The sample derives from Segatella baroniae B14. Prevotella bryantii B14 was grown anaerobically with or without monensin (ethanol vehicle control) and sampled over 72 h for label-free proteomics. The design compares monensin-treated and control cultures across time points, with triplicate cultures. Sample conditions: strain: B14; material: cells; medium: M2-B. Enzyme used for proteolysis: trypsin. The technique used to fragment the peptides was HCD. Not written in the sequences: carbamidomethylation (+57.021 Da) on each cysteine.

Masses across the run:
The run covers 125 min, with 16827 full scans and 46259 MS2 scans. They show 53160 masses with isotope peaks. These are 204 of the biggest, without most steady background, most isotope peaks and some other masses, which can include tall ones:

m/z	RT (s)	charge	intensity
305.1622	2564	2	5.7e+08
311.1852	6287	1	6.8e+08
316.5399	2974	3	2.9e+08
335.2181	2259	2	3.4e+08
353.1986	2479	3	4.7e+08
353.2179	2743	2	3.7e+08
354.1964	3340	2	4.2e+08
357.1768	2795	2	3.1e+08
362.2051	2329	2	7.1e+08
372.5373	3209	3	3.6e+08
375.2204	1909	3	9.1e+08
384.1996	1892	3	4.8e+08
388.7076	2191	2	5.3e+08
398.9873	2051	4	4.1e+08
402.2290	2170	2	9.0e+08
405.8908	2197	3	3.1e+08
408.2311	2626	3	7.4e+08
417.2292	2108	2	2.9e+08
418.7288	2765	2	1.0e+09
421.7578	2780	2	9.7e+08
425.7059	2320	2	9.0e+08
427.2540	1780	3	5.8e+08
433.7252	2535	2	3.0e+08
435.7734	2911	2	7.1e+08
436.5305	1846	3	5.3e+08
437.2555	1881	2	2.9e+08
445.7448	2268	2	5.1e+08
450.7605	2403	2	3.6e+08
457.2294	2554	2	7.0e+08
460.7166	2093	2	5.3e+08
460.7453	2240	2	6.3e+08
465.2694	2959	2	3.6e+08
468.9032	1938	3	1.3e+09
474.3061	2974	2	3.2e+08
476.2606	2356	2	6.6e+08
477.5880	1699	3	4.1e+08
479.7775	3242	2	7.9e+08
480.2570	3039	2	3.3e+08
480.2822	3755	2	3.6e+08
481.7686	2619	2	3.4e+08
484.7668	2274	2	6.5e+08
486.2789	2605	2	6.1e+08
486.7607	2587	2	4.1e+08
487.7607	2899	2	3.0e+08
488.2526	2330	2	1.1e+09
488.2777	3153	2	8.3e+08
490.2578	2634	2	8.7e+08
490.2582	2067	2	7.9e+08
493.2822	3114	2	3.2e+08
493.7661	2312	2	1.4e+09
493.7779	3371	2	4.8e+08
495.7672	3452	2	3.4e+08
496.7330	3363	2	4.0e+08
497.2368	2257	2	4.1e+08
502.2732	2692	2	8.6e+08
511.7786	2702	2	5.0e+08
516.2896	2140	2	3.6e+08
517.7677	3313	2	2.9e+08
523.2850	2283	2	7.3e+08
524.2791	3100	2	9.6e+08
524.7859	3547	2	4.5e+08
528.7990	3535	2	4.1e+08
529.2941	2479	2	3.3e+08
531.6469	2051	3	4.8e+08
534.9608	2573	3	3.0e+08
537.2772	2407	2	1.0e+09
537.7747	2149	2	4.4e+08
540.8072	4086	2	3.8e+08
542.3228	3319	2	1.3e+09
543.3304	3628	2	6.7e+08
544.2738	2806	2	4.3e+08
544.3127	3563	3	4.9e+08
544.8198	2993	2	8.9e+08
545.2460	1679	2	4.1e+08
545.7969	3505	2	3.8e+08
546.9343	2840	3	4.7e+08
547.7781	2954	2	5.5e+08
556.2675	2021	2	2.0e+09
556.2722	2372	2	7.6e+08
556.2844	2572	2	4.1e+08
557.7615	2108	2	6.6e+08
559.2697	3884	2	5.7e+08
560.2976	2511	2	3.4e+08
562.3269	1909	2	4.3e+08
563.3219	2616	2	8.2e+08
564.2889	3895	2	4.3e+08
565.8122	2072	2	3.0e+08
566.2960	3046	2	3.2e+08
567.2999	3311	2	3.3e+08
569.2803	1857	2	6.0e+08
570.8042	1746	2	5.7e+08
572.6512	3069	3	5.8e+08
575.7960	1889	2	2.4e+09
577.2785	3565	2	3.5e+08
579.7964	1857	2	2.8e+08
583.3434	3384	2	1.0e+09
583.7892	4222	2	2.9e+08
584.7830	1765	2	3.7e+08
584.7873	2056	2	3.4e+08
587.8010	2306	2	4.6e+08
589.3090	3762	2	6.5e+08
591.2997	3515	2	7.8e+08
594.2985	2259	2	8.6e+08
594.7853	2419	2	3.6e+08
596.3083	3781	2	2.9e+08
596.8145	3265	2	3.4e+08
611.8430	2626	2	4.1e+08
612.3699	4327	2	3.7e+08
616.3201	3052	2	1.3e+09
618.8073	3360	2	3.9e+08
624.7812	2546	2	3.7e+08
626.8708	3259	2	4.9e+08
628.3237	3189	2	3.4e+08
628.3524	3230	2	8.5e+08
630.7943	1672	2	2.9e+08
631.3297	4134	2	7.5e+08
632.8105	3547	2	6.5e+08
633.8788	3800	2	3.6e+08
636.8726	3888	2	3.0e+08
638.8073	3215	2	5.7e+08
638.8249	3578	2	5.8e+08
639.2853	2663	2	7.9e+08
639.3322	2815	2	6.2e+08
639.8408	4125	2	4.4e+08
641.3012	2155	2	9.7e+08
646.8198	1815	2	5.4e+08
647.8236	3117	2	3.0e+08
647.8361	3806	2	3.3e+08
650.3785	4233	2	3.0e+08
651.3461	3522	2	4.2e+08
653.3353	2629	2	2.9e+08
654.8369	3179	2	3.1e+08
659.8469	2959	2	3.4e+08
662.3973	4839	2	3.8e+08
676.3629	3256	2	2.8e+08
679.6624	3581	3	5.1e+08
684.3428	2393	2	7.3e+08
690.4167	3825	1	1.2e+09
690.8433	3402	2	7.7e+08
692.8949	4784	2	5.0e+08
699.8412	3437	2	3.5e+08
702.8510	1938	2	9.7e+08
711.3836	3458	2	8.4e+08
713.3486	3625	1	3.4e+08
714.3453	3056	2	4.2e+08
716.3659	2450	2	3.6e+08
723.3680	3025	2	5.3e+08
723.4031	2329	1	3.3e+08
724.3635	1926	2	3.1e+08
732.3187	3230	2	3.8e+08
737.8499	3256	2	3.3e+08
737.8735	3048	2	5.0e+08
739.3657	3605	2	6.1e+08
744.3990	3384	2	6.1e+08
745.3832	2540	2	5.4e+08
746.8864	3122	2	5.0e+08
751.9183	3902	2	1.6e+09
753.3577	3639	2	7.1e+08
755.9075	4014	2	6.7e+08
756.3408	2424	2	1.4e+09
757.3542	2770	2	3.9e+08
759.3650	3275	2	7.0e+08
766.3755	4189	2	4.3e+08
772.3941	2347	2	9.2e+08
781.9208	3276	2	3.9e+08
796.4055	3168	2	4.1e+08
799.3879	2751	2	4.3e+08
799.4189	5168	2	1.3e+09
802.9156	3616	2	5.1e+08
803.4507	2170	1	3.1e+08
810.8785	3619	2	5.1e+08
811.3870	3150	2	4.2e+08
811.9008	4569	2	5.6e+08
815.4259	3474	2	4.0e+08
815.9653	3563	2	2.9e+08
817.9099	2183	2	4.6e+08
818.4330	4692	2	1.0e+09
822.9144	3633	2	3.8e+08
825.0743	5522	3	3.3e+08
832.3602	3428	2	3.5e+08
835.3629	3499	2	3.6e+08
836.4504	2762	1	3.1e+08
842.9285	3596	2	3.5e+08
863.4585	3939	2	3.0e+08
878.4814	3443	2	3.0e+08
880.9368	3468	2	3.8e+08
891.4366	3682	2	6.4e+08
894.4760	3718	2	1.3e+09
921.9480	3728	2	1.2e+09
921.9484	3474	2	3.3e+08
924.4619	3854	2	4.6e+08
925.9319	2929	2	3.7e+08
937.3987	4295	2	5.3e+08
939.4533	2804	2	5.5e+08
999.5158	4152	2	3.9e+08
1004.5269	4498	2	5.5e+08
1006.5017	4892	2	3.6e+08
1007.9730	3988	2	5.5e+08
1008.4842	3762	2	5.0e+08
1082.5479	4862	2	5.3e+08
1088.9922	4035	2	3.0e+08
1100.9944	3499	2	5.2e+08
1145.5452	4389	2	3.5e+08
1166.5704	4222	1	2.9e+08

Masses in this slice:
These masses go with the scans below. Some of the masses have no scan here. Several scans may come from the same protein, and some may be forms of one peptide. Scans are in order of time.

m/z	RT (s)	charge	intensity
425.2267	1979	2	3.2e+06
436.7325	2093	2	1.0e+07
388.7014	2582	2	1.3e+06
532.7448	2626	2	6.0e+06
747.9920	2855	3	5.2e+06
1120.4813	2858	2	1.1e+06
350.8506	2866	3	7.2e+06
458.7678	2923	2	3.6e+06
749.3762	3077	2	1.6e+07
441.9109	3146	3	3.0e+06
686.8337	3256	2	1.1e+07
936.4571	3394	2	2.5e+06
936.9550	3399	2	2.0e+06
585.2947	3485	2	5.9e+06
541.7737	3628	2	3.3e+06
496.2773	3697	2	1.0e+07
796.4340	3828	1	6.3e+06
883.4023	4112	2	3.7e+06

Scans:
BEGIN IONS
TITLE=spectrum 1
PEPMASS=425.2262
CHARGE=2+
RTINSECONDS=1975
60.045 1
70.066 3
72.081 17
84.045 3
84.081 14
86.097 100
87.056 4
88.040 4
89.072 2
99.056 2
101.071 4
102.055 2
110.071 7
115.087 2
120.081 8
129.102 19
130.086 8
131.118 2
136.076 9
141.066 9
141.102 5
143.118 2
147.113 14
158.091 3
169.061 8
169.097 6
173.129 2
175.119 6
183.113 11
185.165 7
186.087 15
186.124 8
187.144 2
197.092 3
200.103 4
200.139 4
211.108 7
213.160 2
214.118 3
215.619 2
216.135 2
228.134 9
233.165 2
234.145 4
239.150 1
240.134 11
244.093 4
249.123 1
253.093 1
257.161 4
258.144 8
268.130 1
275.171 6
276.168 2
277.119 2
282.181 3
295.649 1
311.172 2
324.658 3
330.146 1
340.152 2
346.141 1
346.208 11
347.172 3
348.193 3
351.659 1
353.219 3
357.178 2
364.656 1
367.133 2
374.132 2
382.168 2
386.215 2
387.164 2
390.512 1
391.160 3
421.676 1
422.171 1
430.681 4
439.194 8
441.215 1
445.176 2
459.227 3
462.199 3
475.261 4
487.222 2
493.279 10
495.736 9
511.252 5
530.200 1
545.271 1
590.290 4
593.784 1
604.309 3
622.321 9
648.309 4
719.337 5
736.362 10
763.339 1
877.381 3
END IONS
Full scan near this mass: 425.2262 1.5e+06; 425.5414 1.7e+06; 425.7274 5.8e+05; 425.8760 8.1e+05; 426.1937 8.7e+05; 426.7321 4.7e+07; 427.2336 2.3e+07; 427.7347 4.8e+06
Best candidate: LNEFAQK, secure, 99%
Marked peaks:
immonium E-H2O	84.05
immonium K-NH3	84.08
immonium L/I	86.10
immonium N	87.06
immonium Q	101.07
immonium E	102.06
immonium F	120.08
y1-H2O	129.10
y1-NH3	130.09
y1	147.11
internal-AQ	200.10
a2	200.14
b2-NH3	211.11
b2	228.13
internal-NE	244.09
internal-EF-CO	249.12
y2-H2O	257.16
y2-NH3	258.14
y2	275.17
internal-EF	277.12
b3-NH3	340.15
y3	346.21
internal-FAQ	347.17
b3	357.18
internal-NEF	391.16
internal-NEFA	462.20
b4-NH3	487.22
y4	493.28
y5-H2O	604.31
y5	622.32
y6-NH3	719.34
y6	736.36

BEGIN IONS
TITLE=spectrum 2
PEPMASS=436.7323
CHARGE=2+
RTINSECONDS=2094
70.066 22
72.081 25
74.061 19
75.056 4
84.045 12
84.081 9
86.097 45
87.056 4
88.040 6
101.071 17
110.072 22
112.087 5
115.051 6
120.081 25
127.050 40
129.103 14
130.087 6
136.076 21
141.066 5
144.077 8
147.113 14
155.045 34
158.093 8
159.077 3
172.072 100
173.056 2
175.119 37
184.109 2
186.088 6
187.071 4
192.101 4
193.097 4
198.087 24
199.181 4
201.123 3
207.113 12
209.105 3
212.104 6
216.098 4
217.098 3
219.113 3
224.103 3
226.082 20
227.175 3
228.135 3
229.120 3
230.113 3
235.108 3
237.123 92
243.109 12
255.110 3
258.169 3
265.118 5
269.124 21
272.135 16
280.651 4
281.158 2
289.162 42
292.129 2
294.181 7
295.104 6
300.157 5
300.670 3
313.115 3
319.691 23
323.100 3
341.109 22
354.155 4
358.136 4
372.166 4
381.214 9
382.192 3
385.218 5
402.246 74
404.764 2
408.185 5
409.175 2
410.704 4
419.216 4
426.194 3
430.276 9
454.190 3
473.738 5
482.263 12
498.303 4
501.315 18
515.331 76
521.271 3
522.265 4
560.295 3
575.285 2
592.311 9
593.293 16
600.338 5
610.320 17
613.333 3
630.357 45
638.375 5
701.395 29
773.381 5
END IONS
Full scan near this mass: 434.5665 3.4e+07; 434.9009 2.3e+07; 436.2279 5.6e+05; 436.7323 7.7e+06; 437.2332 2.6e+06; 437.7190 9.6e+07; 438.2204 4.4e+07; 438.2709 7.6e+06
Best candidate: GNADLINR, secure, 99%
Marked peaks:
immonium L/I	86.10
immonium N	87.06
immonium D	88.04
immonium R-NH3	112.09
a2	144.08
b2-NH3	155.05
y1-NH3	158.09
internal-AD-CO	159.08
b2	172.07
y1	175.12
internal-NA	186.09
internal-AD	187.07
internal-LI-CO	199.18
internal-DL-CO	201.12
b3-NH3	226.08
internal-LI	227.18
internal-IN	228.14
internal-DL	229.12
b3	243.11
y4^2+	258.17
y2-NH3	272.14
y2	289.16
internal-ADL	300.16
b4-NH3	341.11
b4	358.14
y3-NH3	385.22
y3	402.25
b5-NH3	454.19
y4-NH3	498.30
y4	515.33
y5-NH3	613.33
y5	630.36
y6	701.40
Probable second peptide in the scan: TYQTSFK, charge 2, m/z 437.72; its peaks: y1 147.11, b2 265.12, y2 294.18, y3 381.21, y4 482.26, y5 610.32, y6 773.38

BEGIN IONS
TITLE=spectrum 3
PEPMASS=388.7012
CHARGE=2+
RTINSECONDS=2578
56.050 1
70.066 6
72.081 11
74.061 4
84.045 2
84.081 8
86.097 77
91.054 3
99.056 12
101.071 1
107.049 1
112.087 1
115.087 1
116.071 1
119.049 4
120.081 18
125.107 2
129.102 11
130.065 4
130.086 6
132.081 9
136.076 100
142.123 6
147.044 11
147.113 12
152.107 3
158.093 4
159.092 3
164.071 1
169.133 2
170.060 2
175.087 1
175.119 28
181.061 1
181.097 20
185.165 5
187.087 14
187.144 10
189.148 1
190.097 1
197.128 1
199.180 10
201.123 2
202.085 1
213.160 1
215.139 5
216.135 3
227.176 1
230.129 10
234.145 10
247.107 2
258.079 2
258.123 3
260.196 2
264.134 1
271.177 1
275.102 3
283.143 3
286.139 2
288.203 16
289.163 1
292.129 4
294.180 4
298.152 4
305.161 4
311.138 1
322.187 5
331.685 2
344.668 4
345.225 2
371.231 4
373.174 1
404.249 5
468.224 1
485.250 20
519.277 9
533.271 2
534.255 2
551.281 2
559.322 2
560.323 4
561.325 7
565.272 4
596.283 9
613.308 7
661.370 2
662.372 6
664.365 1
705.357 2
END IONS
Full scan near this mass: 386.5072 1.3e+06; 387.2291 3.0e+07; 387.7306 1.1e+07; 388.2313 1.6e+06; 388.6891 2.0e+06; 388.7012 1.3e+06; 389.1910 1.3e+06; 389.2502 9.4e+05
Best candidate: AWDGLSK, secure, 98%
Marked peaks:
immonium K-NH3	84.08
immonium L/I	86.10
y1-H2O	129.10
y1-NH3	130.09
y1	147.11
immonium W	159.09
y2-H2O	216.14
a2	230.13
y2	234.15
b2	258.12
internal-DGL	286.14
y6-NH3^2+	344.67
internal-DGLS	373.17
y4	404.25
y5	519.28
y6	705.36

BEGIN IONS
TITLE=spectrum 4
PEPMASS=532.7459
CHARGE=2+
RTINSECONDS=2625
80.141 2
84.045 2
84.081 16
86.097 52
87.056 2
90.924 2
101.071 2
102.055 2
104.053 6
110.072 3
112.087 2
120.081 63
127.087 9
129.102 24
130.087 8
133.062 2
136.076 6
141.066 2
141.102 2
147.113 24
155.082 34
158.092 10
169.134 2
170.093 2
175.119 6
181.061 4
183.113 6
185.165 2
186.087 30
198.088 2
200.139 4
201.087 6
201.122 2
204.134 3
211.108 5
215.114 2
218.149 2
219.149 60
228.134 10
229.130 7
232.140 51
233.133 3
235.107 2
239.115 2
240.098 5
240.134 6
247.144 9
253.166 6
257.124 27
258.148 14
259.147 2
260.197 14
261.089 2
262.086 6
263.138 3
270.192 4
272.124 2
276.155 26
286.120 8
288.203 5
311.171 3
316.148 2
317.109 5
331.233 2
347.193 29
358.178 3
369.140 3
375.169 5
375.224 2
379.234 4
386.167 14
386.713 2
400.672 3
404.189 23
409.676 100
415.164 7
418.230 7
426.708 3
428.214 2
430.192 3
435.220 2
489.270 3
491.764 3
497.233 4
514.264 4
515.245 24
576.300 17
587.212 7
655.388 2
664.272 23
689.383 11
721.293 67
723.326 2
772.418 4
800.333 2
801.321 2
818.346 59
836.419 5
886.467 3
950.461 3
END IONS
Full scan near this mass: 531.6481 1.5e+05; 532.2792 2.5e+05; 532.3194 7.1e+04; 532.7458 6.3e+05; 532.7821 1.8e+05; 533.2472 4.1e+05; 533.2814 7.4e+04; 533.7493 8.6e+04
Best candidate: FVPGMEGDGR, probable, 95%
Marked peaks:
immonium E-H2O	84.05
immonium E	102.06
immonium M	104.05
immonium R-NH3	112.09
immonium F	120.08
internal-PG-CO	127.09
internal-PG	155.08
y1-NH3	158.09
y1	175.12
y2-NH3	215.11
a2	219.15
y2	232.14
b2	247.14
internal-ME	261.09
internal-PGM	286.12
y8-H2O^2+	400.67
y4	404.19
y8^2+	409.68
internal-PGME	415.16
internal-PGMEGD	587.21
y6	664.27
y7	721.29
y8-H2O	800.33
y8-NH3	801.32
y8	818.35
Probable second peptide in the scan: INM[Oxidation]ISNDLK, charge 2, m/z 532.27; its peaks: y1 147.11, b2 228.13, y2 260.20, b3 375.17, y3 375.22, y4 489.27, y5 576.30, y6 689.38, y7 836.42, y8 950.46

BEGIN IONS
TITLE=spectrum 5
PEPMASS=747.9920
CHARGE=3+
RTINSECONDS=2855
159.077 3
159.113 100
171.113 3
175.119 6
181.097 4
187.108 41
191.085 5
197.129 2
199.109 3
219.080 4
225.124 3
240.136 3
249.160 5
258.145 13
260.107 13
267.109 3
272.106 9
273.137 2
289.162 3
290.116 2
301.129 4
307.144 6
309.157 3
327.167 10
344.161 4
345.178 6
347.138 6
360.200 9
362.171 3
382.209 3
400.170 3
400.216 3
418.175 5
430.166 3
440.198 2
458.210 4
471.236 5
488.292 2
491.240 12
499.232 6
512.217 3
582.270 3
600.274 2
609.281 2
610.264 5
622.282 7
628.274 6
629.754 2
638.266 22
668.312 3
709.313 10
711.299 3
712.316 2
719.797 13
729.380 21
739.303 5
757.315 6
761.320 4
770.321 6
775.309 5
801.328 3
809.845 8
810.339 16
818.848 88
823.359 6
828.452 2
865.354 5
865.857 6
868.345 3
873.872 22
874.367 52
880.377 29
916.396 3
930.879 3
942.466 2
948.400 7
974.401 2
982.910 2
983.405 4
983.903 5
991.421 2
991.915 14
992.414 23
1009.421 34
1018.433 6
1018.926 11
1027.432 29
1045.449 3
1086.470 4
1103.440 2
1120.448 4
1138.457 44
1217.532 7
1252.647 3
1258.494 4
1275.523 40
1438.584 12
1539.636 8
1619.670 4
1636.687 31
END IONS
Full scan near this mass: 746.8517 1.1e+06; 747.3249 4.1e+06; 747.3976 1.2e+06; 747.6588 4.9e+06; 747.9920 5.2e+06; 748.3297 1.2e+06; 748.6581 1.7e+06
Best candidate: SVASMQPTYHEEGNSMMANR via the M+2 peak, secure, 99%
Marked peaks:
internal-AS	159.08
a2	159.11
internal-VA	171.11
y1	175.12
internal-PT-H2O	181.10
b2	187.11
internal-SM-CO	191.09
internal-PT	199.11
internal-SM	219.08
b3-H2O	240.14
b3	258.15
internal-MQ	260.11
internal-HE	267.11
internal-ASM-H2O	272.11
internal-YH-CO	273.14
y2	289.16
internal-ASM	290.12
internal-YH	301.13
b4-H2O	327.17
internal-PTY-H2O	344.16
b4	345.18
internal-SMQ	347.14
y3	360.20
internal-PTY	362.17
internal-ASMQ	418.18
b5-H2O	458.21
y4	491.24
internal-PTYH	499.23
y5	622.28
internal-PTYHE	628.27
y11-NH3^2+	629.75
y11^2+	638.27
y6	709.31
y12^2+	719.80
internal-PTYHEE	757.32
y13-H2O^2+	761.32
y13^2+	770.32
b15-NH3^2+	801.33
b15^2+	809.85
y14-NH3^2+	810.34
y14^2+	818.85
y7	823.36
y15-H2O^2+	873.87
y15-NH3^2+	874.37
y8	880.38
y16^2+	948.40
y17-H2O^2+	982.91
y17-NH3^2+	983.41
y17-NH3^2+ 13C	983.90
y17^2+	991.92
y17^2+ 13C	992.41
y9	1009.42
y18-H2O^2+	1018.43
y18-NH3^2+	1018.93
y18^2+	1027.43
y10-H2O	1120.45
y10	1138.46
y11-NH3	1258.49
y11	1275.52
y12	1438.58
y13	1539.64
y14-NH3	1619.67
y14	1636.69

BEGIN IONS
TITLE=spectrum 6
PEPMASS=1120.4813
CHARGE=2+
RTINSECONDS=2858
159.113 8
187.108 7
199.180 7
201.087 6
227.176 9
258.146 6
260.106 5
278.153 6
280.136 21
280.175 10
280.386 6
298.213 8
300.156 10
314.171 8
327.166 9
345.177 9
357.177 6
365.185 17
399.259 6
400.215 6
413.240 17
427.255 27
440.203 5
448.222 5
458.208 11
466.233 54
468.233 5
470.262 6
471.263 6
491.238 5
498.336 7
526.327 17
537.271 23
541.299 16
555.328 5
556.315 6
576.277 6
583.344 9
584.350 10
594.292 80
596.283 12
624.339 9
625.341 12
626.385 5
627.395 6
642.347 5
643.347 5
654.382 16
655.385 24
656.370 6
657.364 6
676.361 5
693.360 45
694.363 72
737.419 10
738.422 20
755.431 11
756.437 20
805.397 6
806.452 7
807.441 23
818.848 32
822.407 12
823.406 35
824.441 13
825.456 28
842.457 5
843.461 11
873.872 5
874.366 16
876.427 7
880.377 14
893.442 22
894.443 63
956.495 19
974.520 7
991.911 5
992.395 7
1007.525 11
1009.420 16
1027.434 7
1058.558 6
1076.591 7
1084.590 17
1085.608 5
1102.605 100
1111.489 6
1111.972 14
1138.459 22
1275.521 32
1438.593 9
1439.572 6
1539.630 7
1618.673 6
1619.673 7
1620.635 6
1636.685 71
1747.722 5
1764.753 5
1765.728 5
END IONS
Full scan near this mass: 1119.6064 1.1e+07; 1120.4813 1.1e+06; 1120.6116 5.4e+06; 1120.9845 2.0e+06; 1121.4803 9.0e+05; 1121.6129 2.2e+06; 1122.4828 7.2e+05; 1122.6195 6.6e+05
Best candidate: SVASMQPTYHEEGNSMMANR, secure, 99%
Marked peaks:
a2	159.11
b2	187.11
b3	258.15
b4-H2O	327.17
b4	345.18
b5-H2O	458.21
y4	491.24
y14^2+	818.85
y15-H2O^2+	873.87
y15-NH3^2+	874.37
y8	880.38
y17^2+	991.91
y9-NH3	992.40
y9	1009.42
y18^2+	1027.43
precursor-NH3^2+	1111.97
y10	1138.46
y11	1275.52
y12	1438.59
y13	1539.63
b15	1618.67
y14-NH3	1619.67
y14	1636.69
y15-NH3	1747.72
y15	1764.75

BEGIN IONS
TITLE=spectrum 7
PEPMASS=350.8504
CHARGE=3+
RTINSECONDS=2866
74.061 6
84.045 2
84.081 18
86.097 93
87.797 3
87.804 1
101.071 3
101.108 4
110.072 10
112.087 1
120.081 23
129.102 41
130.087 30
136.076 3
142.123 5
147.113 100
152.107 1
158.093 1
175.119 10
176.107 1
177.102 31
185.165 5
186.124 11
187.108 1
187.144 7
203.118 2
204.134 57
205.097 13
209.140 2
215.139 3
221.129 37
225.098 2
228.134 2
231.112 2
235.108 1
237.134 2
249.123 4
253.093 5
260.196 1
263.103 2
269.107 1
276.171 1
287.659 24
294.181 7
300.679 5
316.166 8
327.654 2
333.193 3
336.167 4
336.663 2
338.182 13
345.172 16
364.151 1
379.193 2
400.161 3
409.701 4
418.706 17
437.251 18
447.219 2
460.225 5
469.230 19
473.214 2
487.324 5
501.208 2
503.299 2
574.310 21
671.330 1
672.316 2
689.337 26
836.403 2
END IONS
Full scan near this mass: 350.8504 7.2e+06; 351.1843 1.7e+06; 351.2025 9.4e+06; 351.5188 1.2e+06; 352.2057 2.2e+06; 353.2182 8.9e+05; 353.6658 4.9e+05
Best candidate: ITFDHVYR, secure, 99%
Marked peaks:
immonium T	74.06
immonium L/I	86.10
immonium H	110.07
immonium R-NH3	112.09
immonium F	120.08
immonium Y	136.08
y1-NH3	158.09
y1	175.12
a2	187.14
internal-HV-CO	209.14
b2	215.14
internal-TF-CO	221.13
internal-DH-CO	225.10
internal-TF-H2O	231.11
internal-FD-CO	235.11
internal-HV	237.13
internal-TF	249.12
internal-DH	253.09
internal-FD	263.10
y4^2+	287.66
y5-H2O^2+	336.17
y5-NH3^2+	336.66
y2	338.18
y5^2+	345.17
internal-TFD	364.15
internal-FDH	400.16
y6-H2O^2+	409.70
y6^2+	418.71
y3	437.25
y7-H2O^2+	460.23
y7^2+	469.23
internal-TFDH	501.21
y4	574.31
y5-H2O	671.33
y5-NH3	672.32
y5	689.34
y6	836.40

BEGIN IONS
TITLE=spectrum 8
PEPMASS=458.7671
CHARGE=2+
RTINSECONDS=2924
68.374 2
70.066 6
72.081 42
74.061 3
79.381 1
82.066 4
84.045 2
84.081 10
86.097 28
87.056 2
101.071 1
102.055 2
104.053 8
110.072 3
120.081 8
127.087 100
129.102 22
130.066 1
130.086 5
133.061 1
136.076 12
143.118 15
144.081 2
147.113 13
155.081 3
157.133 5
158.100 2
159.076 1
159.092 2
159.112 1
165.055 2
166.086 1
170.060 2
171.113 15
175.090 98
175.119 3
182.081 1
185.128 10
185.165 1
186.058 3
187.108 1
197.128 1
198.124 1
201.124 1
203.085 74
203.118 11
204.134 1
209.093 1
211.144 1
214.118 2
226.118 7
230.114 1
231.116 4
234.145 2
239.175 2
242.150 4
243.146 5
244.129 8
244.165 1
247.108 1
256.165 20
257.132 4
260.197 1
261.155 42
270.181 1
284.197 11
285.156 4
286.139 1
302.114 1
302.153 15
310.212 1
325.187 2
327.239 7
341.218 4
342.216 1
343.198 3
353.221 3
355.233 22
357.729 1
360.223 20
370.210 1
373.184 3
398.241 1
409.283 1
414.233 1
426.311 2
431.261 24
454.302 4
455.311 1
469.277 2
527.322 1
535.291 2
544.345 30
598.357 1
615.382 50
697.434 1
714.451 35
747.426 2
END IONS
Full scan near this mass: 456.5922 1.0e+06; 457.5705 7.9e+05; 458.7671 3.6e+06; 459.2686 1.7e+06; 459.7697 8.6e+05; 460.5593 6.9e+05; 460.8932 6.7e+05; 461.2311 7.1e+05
Best candidate: AMVALAVNK, secure, 99%
Marked peaks:
immonium V	72.08
immonium K-NH3	84.08
immonium L/I	86.10
immonium N	87.06
immonium M	104.05
y1-H2O	129.10
y1-NH3	130.09
internal-VA-CO	143.12
y1	147.11
internal-AL-CO	157.13
internal-VA	171.11
a2	175.09
internal-AL	185.13
b2	203.09
internal-VN	214.12
internal-MV	231.12
y2-H2O	243.15
y2-NH3	244.13
internal-ALA	256.17
y2	261.16
internal-VAL	284.20
internal-AVN	285.16
b3	302.15
y3-H2O	342.22
y3-NH3	343.20
internal-VALA	355.23
y7^2+	357.73
y3	360.22
internal-LAVN	398.24
y4-NH3	414.23
y4	431.26
y5-NH3	527.32
y5	544.35
y6-NH3	598.36
y6	615.38
y7	714.45

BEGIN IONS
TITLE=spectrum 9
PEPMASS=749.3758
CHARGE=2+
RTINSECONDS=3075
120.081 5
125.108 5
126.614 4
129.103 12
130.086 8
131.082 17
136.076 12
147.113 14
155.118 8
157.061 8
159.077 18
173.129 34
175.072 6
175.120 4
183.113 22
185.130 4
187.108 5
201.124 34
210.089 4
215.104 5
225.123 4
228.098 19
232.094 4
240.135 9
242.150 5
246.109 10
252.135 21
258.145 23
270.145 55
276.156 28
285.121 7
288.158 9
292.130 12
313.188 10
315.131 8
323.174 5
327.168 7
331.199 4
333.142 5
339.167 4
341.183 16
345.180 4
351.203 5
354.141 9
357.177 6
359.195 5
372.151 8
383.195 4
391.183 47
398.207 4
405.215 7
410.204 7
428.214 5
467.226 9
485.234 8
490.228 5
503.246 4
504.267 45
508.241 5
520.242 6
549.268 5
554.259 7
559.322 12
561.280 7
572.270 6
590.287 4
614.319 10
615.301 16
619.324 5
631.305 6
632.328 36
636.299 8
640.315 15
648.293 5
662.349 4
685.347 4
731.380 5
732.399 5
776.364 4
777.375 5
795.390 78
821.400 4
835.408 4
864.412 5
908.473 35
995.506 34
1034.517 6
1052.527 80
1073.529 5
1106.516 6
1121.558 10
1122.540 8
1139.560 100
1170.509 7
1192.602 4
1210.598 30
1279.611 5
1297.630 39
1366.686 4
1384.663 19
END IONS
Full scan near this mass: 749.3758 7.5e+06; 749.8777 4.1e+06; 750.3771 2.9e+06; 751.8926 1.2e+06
Best candidate: LSSASGSLYQIDEK, secure, 99%
Marked peaks:
y1-H2O	129.10
y1-NH3	130.09
internal-SA-CO	131.08
immonium Y	136.08
y1	147.11
internal-SS-H2O	157.06
internal-SA	159.08
a2	173.13
internal-SS	175.07
b2-H2O	183.11
b2	201.12
internal-SSA-H2O	228.10
internal-SGS	232.09
internal-QI	242.15
internal-SSA	246.11
y2-H2O	258.15
b3-H2O	270.15
y2	276.16
b3	288.16
internal-YQ	292.13
a4	331.20
internal-SSAS	333.14
b4-H2O	341.18
internal-SGSL	345.18
internal-QID	357.18
b4	359.20
y3	391.18
internal-LYQ	405.22
b5-H2O	428.21
b6-H2O	485.23
b6	503.25
y4	504.27
internal-YQID	520.24
y10-H2O^2+	561.28
b7-H2O	572.27
y5-H2O	614.32
y5-NH3	615.30
y5	632.33
y12-H2O^2+	640.32
b8-H2O	685.35
y6-H2O	777.38
y6	795.39
y7	908.47
y8	995.51
y9-H2O	1034.52
y9	1052.53
y10-H2O	1121.56
y10-NH3	1122.54
y10	1139.56
y11	1210.60
y12-H2O	1279.61
y12	1297.63
y13	1384.66

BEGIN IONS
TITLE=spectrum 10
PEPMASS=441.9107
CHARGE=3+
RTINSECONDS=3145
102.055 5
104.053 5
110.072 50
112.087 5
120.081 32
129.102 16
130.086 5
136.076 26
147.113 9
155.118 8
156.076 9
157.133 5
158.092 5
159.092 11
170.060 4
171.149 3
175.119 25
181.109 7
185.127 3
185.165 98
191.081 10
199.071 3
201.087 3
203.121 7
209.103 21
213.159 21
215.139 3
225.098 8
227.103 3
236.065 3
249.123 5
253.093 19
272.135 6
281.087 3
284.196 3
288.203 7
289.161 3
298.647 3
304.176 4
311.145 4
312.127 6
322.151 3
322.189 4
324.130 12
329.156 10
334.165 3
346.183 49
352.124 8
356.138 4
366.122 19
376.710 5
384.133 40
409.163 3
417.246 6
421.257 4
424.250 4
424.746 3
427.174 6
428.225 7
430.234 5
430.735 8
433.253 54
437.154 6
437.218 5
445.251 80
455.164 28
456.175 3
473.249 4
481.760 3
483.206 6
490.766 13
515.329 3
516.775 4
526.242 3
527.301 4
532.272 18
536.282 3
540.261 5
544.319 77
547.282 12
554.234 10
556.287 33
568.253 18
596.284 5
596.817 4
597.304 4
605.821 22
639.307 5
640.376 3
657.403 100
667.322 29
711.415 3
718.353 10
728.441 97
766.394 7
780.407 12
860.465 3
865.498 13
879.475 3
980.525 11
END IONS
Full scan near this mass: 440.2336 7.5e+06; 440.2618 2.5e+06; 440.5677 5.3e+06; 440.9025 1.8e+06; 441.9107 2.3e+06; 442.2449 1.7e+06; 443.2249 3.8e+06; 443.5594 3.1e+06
Best candidate: LVMDHALVVGNR, secure, 99%
Marked peaks:
immonium M	104.05
immonium H	110.07
immonium R-NH3	112.09
internal-AL-CO	157.13
y1-NH3	158.09
y1	175.12
internal-HA-CO	181.11
internal-AL	185.13
a2	185.17
internal-HA	209.10
b2	213.16
internal-DH-CO	225.10
internal-DH	253.09
y2-NH3	272.14
internal-ALV	284.20
y2	289.16
b5^2+	298.65
internal-HAL	322.19
internal-DHA	324.13
y3-NH3	329.16
b6^2+	334.17
y3	346.18
internal-MDH	384.13
internal-HALV	421.26
y4-NH3	428.23
y8^2+	433.25
y4	445.25
y9-H2O^2+	481.76
y9^2+	490.77
y5	544.32
y10-H2O^2+	547.28
y10^2+	556.29
b5	596.28
y11-H2O^2+	596.82
y11-NH3^2+	597.30
y11^2+	605.82
y6-NH3	640.38
y6	657.40
b6	667.32
y7-NH3	711.42
y7	728.44
b7	780.41
y8	865.50
b8	879.48
y9	980.53

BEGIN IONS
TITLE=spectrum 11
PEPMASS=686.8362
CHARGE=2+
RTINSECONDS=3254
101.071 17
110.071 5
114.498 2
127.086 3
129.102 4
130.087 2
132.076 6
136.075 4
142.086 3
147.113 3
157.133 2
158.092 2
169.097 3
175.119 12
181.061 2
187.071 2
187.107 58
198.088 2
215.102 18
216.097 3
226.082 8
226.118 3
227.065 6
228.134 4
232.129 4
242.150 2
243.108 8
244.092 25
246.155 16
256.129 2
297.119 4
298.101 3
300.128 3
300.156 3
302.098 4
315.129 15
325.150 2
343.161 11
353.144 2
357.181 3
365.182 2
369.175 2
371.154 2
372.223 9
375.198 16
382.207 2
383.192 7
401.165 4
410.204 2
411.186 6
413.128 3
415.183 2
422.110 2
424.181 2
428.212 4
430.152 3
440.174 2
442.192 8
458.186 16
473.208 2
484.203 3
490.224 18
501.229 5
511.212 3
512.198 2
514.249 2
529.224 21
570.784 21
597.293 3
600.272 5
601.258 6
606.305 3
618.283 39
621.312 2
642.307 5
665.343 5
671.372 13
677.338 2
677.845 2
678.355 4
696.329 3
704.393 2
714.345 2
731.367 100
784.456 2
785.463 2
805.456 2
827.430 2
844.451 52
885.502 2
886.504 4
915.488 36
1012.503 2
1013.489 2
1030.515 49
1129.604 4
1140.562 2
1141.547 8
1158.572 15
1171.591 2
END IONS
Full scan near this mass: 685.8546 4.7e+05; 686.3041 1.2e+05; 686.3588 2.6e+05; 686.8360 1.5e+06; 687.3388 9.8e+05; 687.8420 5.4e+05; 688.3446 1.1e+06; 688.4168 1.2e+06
Best candidate: DVQDAILQDEAR, secure, 99%
Marked peaks:
immonium Q	101.07
y1-NH3	158.09
y1	175.12
internal-DA	187.07
a2	187.11
b2	215.10
internal-QD-CO	216.10
internal-VQ	228.13
internal-LQ	242.15
internal-QD	244.09
y2	246.16
internal-DAI	300.16
internal-QDA	315.13
b3-H2O	325.15
b3	343.16
y3	375.20
internal-QDAI	428.21
b4-H2O	440.17
b4	458.19
y4	490.22
a5	501.23
b5-H2O	511.21
b5-NH3	512.20
b5	529.22
y10-H2O^2+	570.78
y5-H2O	600.27
y5-NH3	601.26
y5	618.28
b6	642.31
y6-NH3	714.35
y6	731.37
y7-NH3	827.43
y7	844.45
y8	915.49
y9-H2O	1012.50
y9-NH3	1013.49
y9	1030.52
y10-H2O	1140.56
y10-NH3	1141.55
y10	1158.57
Probable second peptide in the scan: NQGWTIPTTPQK, charge 2, m/z 685.85; its peaks: y1 147.11, b2 243.11, b3 300.13, y3 372.22, y6 671.37, y7 784.46, y8 885.50

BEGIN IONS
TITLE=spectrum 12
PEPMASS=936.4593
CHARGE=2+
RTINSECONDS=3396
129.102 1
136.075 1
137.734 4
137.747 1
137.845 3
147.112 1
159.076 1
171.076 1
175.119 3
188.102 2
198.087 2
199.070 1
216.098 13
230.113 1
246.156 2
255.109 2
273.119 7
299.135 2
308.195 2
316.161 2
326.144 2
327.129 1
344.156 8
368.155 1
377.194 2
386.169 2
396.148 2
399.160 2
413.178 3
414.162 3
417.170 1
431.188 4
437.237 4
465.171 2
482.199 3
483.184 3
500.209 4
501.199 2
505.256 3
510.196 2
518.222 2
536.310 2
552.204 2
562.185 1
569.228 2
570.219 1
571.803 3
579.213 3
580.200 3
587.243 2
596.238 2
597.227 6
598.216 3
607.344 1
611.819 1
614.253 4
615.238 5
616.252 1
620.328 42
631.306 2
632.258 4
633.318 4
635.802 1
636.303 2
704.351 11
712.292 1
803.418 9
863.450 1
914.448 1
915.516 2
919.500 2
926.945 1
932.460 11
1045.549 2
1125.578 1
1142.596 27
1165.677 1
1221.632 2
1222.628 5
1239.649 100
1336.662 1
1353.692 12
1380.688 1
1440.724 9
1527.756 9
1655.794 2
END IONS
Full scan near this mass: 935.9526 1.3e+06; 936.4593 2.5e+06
Best candidate: NTGASSNPPIEVAQQMAR via the M+1 peak, secure, 99%
Marked peaks:
internal-TG	159.08
y1	175.12
a2	188.10
b2-H2O	198.09
b2-NH3	199.07
b2	216.10
internal-TGA	230.11
y2	246.16
b3-H2O	255.11
b3	273.12
internal-SNP	299.14
internal-PPI	308.20
a4	316.16
b4-H2O	326.14
b4-NH3	327.13
b4	344.16
y3	377.19
internal-SSNP	386.17
b5-H2O	413.18
b5-NH3	414.16
b5	431.19
internal-PPIE	437.24
b6-H2O	500.21
b6-NH3	501.20
y4	505.26
b6	518.22
internal-PPIEV	536.31
y10^2+	571.80
internal-PPIEVA	607.34
y11-NH3^2+	611.82
b7-H2O	614.25
b7-NH3	615.24
y11^2+	620.33
b7	632.26
y5	633.32
y6	704.35
b8-NH3	712.29
y7	803.42
y8-H2O	914.45
precursor-H2O^2+	926.95
y8	932.46
y9	1045.55
y10-NH3	1125.58
y10	1142.60
y11-H2O	1221.63
y11-NH3	1222.63
y11	1239.65
y12-NH3	1336.66
y12	1353.69
y13	1440.72
y14	1527.76

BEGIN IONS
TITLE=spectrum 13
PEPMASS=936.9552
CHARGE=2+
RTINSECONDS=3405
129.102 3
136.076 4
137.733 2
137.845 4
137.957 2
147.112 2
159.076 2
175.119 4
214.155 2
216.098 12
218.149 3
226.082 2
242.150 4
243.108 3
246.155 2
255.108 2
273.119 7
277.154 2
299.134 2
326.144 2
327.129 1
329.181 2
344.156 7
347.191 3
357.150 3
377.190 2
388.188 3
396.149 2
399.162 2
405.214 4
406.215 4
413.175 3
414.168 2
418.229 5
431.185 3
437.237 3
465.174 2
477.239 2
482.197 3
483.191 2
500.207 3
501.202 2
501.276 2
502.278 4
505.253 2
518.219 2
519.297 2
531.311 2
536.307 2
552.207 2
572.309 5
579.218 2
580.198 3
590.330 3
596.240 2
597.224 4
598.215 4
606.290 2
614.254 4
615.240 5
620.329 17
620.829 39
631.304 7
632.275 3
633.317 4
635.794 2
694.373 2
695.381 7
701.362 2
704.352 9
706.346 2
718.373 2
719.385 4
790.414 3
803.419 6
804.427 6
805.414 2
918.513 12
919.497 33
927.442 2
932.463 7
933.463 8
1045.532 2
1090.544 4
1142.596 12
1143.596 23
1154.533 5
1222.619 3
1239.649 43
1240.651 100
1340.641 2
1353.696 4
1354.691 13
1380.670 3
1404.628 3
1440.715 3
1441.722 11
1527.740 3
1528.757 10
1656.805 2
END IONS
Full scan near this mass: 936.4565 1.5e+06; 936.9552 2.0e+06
Best candidate: NTGASSN[Deamidated]PPIEVAQQMAR via the M+1 peak, uncertain, 50%; or NTGASSNPPIEVAQQMAR via the M+2 peak, uncertain, 40%
The extra dalton could be deamidation or an isotope peak.
Marked peaks under the best match:
y1	175.12
b2	216.10
y2	246.16
b3-H2O	255.11
b3	273.12
b4-H2O	326.14
b4-NH3	327.13
b4	344.16
y3	377.19
b5-H2O	413.18
b5-NH3	414.17
b5	431.19
internal-PPIE	437.24
b6-H2O	500.21
y4	505.25
b6	518.22
internal-PPIEV	536.31
b7-H2O	615.24
y11^2+	620.33
y11^2+ 13C	620.83
y5	633.32
y6	704.35
y7	803.42
y7 13C	804.43
precursor-H2O^2+	927.44
y8	932.46
y8 13C	933.46
y9	1045.53
y10	1142.60
y10 13C	1143.60
y11-NH3	1222.62
y11	1239.65
y11 13C	1240.65
y12	1354.69
y13	1441.72
y14	1528.76
y16	1656.81

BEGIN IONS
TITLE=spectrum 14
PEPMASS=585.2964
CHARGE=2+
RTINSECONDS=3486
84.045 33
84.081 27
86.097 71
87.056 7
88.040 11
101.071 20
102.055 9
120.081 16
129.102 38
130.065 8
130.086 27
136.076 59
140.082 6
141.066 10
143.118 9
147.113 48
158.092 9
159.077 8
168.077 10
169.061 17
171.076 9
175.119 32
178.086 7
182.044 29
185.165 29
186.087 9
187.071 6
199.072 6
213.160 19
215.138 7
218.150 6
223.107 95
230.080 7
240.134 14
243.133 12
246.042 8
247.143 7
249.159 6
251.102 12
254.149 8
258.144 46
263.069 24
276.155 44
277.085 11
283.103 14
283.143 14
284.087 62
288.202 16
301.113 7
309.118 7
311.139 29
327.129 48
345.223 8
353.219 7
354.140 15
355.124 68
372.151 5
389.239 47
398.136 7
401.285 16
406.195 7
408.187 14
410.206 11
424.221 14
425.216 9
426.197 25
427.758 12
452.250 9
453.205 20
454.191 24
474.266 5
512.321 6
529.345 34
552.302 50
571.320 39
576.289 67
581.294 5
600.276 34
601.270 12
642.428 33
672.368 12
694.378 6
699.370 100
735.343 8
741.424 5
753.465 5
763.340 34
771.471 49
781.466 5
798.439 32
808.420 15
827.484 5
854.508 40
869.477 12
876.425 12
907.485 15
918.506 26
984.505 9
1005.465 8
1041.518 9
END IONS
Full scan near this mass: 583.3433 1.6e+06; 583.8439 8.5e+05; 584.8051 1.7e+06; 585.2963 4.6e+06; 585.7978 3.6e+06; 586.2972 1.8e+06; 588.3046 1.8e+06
Best candidate: QGDAVFYLEK, secure, 99%
Marked peaks:
immonium E-H2O	84.05
immonium K-NH3	84.08
immonium L/I	86.10
immonium D	88.04
a1	101.07
immonium E	102.06
immonium F	120.08
y1-H2O	129.10
y1-NH3	130.09
immonium Y	136.08
y1	147.11
a2	158.09
internal-DA-CO	159.08
b2-H2O	168.08
b2-NH3	169.06
b2	186.09
internal-DA	187.07
internal-LE-CO	215.14
internal-LE	243.13
internal-VF	247.14
y2-H2O	258.14
y2	276.16
b3-H2O	283.10
internal-FY-CO	283.14
b3-NH3	284.09
b3	301.11
internal-FY	311.14
b4-H2O	354.14
b4-NH3	355.12
b4	372.15
y3	389.24
internal-YLE	406.20
internal-VFY	410.21
internal-FYL	424.22
b5-H2O	453.21
b5-NH3	454.19
y4	552.30
precursor-H2O^2+	576.29
b6-H2O	600.28
y5	699.37
b7-H2O	763.34
y6	798.44
y7	869.48
b8-H2O	876.43
y8	984.51
b9-H2O	1005.47
y9	1041.52
Probable second peptide in the scan: SYM[Oxidation]ELQIIR, charge 2, m/z 584.80; its peaks: y1 175.12, b2 251.10, y2 288.20, b3 398.14, y3 401.29, y4 529.35, y5 642.43, y6 771.47, y7 918.51

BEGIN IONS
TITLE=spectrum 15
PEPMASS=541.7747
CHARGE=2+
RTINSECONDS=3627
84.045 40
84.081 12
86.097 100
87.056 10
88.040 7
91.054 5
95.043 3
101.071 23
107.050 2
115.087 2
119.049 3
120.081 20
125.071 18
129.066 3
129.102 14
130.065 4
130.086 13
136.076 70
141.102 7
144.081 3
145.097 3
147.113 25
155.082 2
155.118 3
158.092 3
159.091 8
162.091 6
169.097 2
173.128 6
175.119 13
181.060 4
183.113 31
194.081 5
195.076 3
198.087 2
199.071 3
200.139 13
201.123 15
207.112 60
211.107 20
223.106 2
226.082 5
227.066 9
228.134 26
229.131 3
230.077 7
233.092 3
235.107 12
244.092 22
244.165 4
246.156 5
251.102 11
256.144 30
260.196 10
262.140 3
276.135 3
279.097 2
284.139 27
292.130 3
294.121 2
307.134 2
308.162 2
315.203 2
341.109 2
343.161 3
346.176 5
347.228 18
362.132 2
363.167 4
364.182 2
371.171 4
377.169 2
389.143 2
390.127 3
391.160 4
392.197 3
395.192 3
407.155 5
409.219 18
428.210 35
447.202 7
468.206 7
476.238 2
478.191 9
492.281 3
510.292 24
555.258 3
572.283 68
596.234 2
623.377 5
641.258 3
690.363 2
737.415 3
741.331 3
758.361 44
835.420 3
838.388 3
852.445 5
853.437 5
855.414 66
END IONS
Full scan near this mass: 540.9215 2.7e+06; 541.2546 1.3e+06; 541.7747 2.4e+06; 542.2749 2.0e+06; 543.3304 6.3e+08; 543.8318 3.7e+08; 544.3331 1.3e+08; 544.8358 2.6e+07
Best candidate: LNPWYYAR, secure, 99%
Marked peaks:
immonium L/I	86.10
immonium N	87.06
immonium Y	136.08
y1-NH3	158.09
immonium W	159.09
y1	175.12
a2	200.14
b2-NH3	211.11
b2	228.13
y2-NH3	229.13
y2	246.16
internal-PW-CO	256.14
internal-PW	284.14
b3-NH3	308.16
y5-NH3^2+	371.17
y3-NH3	392.20
y3	409.22
y6^2+	428.21
internal-PWY	447.20
y4-NH3	555.26
y4	572.28
y5-NH3	741.33
y5	758.36
y6-NH3	838.39
y6	855.41
Probable second peptide in the scan: SFQDYQDNIYSIK, charge 3, m/z 540.92; its peaks: y1 147.11, b2 235.11, y2 260.20, y3 347.23, b3 363.17, b4 478.19, y4 510.29, y5 623.38, b5 641.26, y6 737.42, y7 852.45

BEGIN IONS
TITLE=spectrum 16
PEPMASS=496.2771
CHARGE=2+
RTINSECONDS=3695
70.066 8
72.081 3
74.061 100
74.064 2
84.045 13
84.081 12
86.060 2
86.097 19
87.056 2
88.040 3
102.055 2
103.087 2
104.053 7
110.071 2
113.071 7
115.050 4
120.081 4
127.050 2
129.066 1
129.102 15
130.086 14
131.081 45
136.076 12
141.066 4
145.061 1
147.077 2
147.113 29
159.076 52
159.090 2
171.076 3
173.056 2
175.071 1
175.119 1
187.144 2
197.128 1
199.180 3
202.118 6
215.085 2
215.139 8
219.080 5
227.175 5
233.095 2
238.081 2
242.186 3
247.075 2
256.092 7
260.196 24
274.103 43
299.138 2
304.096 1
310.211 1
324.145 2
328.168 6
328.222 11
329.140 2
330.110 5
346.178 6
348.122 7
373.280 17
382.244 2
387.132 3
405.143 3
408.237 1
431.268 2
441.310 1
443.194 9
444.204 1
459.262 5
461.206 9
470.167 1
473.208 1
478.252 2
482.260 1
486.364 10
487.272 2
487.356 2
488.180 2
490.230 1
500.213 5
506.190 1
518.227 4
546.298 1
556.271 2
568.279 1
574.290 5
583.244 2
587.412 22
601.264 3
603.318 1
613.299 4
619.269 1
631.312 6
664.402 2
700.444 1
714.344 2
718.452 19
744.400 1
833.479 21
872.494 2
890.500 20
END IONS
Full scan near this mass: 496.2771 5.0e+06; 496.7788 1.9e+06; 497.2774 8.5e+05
Best candidate: TGDMTLLLK, secure, 99%
Marked peaks:
a1	74.06
immonium K-NH3	84.08
immonium L/I	86.10
immonium D	88.04
immonium M	104.05
y1-H2O	129.10
y1-NH3	130.09
a2	131.08
b2-H2O	141.07
internal-GD-CO	145.06
y1	147.11
b2	159.08
internal-GD	173.06
internal-TL-CO	187.14
internal-TL-H2O	197.13
internal-LL-CO	199.18
internal-MT-H2O	215.09
internal-TL	215.14
internal-DM-CO	219.08
internal-LL	227.18
internal-MT	233.10
y2-H2O	242.19
internal-DM	247.08
b3-H2O	256.09
y2	260.20
b3	274.10
internal-GDM	304.10
internal-TLL-H2O	310.21
internal-MTL-H2O	328.17
internal-TLL	328.22
internal-DMT-H2O	330.11
internal-MTL	346.18
internal-DMT	348.12
y3	373.28
b4-H2O	387.13
b4	405.14
y7-H2O^2+	408.24
internal-TLLL	441.31
internal-MTLL	459.26
internal-DMTL	461.21
y4	486.36
precursor-H2O^2+	487.27
b5-H2O	488.18
b5	506.19
y5	587.41
b6-H2O	601.26
b6	619.27
y6-H2O	700.44
b7-H2O	714.34
y6	718.45
y7	833.48
y8-H2O	872.49
y8	890.50

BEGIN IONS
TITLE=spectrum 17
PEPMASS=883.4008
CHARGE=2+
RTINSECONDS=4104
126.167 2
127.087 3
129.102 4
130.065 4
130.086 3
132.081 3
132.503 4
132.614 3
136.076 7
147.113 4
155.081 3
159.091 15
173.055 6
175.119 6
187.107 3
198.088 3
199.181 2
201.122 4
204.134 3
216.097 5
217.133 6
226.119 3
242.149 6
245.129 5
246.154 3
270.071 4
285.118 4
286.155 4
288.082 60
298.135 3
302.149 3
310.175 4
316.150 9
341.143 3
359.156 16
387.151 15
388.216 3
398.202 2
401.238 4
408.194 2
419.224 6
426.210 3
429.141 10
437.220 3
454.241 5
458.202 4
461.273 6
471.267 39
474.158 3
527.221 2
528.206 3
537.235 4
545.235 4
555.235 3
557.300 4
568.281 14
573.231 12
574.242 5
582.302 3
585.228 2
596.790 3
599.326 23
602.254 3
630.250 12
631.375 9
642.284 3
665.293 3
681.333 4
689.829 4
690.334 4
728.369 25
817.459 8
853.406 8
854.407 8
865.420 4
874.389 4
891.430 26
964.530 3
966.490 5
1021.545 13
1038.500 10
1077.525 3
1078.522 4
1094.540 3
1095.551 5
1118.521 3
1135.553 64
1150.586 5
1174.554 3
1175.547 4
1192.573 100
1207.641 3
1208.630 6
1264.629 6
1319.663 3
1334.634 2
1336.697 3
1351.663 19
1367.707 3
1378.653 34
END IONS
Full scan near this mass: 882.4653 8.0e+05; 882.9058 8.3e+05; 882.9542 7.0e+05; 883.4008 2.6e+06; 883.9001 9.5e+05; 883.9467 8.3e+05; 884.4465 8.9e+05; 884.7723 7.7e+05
Best candidate: DGDVWGPFYEQPQAR via the M+1 peak, secure, 99%
Marked peaks:
internal-GP-CO	127.09
immonium Y	136.08
internal-GP	155.08
immonium W	159.09
b2	173.06
y1	175.12
internal-PF-CO	217.13
internal-QP	226.12
internal-PF	245.13
y2	246.15
b3-H2O	270.07
internal-VW	286.16
b3	288.08
internal-GPF	302.15
a4	359.16
b4	387.15
internal-PFY	408.19
y4-NH3	454.24
internal-GDVW	458.20
y4	471.27
internal-PFYE	537.24
a5	545.24
y9^2+	568.28
b5	573.23
y5-NH3	582.30
y10^2+	596.79
y5	599.33
a6	602.25
b6	630.25
internal-PFYEQ	665.29
y11^2+	689.83
y11^2+ 13C	690.33
y6	728.37
y7	891.43
y8	1038.50
y9-NH3	1118.52
y9	1135.55
y10-H2O	1174.55
y10-NH3	1175.55
y10	1192.57
y11	1378.65

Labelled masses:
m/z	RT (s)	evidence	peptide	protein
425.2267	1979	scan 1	LNEFAQK	Uncharacterized protein (D8DW07)
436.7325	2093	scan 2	GNADLINR	Uncharacterized protein (D8DW07)
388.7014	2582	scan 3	AWDGLSK	Uncharacterized protein (D8DW07)
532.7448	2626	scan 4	FVPGMEGDGR	Uncharacterized protein (D8DW07)
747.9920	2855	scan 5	SVASMQPTYHEEGNSMMANR via the M+2 peak	Uncharacterized protein (D8DW07)
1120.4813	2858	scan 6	SVASMQPTYHEEGNSMMANR	Uncharacterized protein (D8DW07)
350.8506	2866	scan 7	ITFDHVYR	Uncharacterized protein (D8DW07)
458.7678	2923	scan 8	AMVALAVNK	Uncharacterized protein (D8DW07)
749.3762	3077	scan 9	LSSASGSLYQIDEK	Uncharacterized protein (D8DW07)
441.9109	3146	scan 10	LVMDHALVVGNR	Uncharacterized protein (D8DW07)
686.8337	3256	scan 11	DVQDAILQDEAR	Uncharacterized protein (D8DW07)
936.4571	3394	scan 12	NTGASSNPPIEVAQQMAR via the M+1 peak	Uncharacterized protein (D8DW07)
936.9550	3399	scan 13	NTGASSN[Deamidated]PPIEVAQQMAR via the M+1 peak (uncertain)	Uncharacterized protein (D8DW07)
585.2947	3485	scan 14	QGDAVFYLEK	Uncharacterized protein (D8DW07)
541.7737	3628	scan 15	LNPWYYAR	Uncharacterized protein (D8DW07)
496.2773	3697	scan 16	TGDMTLLLK	Uncharacterized protein (D8DW07)
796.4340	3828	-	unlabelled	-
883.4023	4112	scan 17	DGDVWGPFYEQPQAR via the M+1 peak	Uncharacterized protein (D8DW07)

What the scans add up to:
- Scans 1, 2, 3, 4, 5, 6, 7, 8, 9, 10, 11, 12, 13, 14, 15, 16 and 17: 15 peptides of Uncharacterized protein (PBR_1728, D8DW07, Segatella baroniae). These scans cover residues 485-502, 555-566, 591-600, 641-655, 661-667, 673-687, 808-828, 870-877 and 925-985 of its 1008 residues.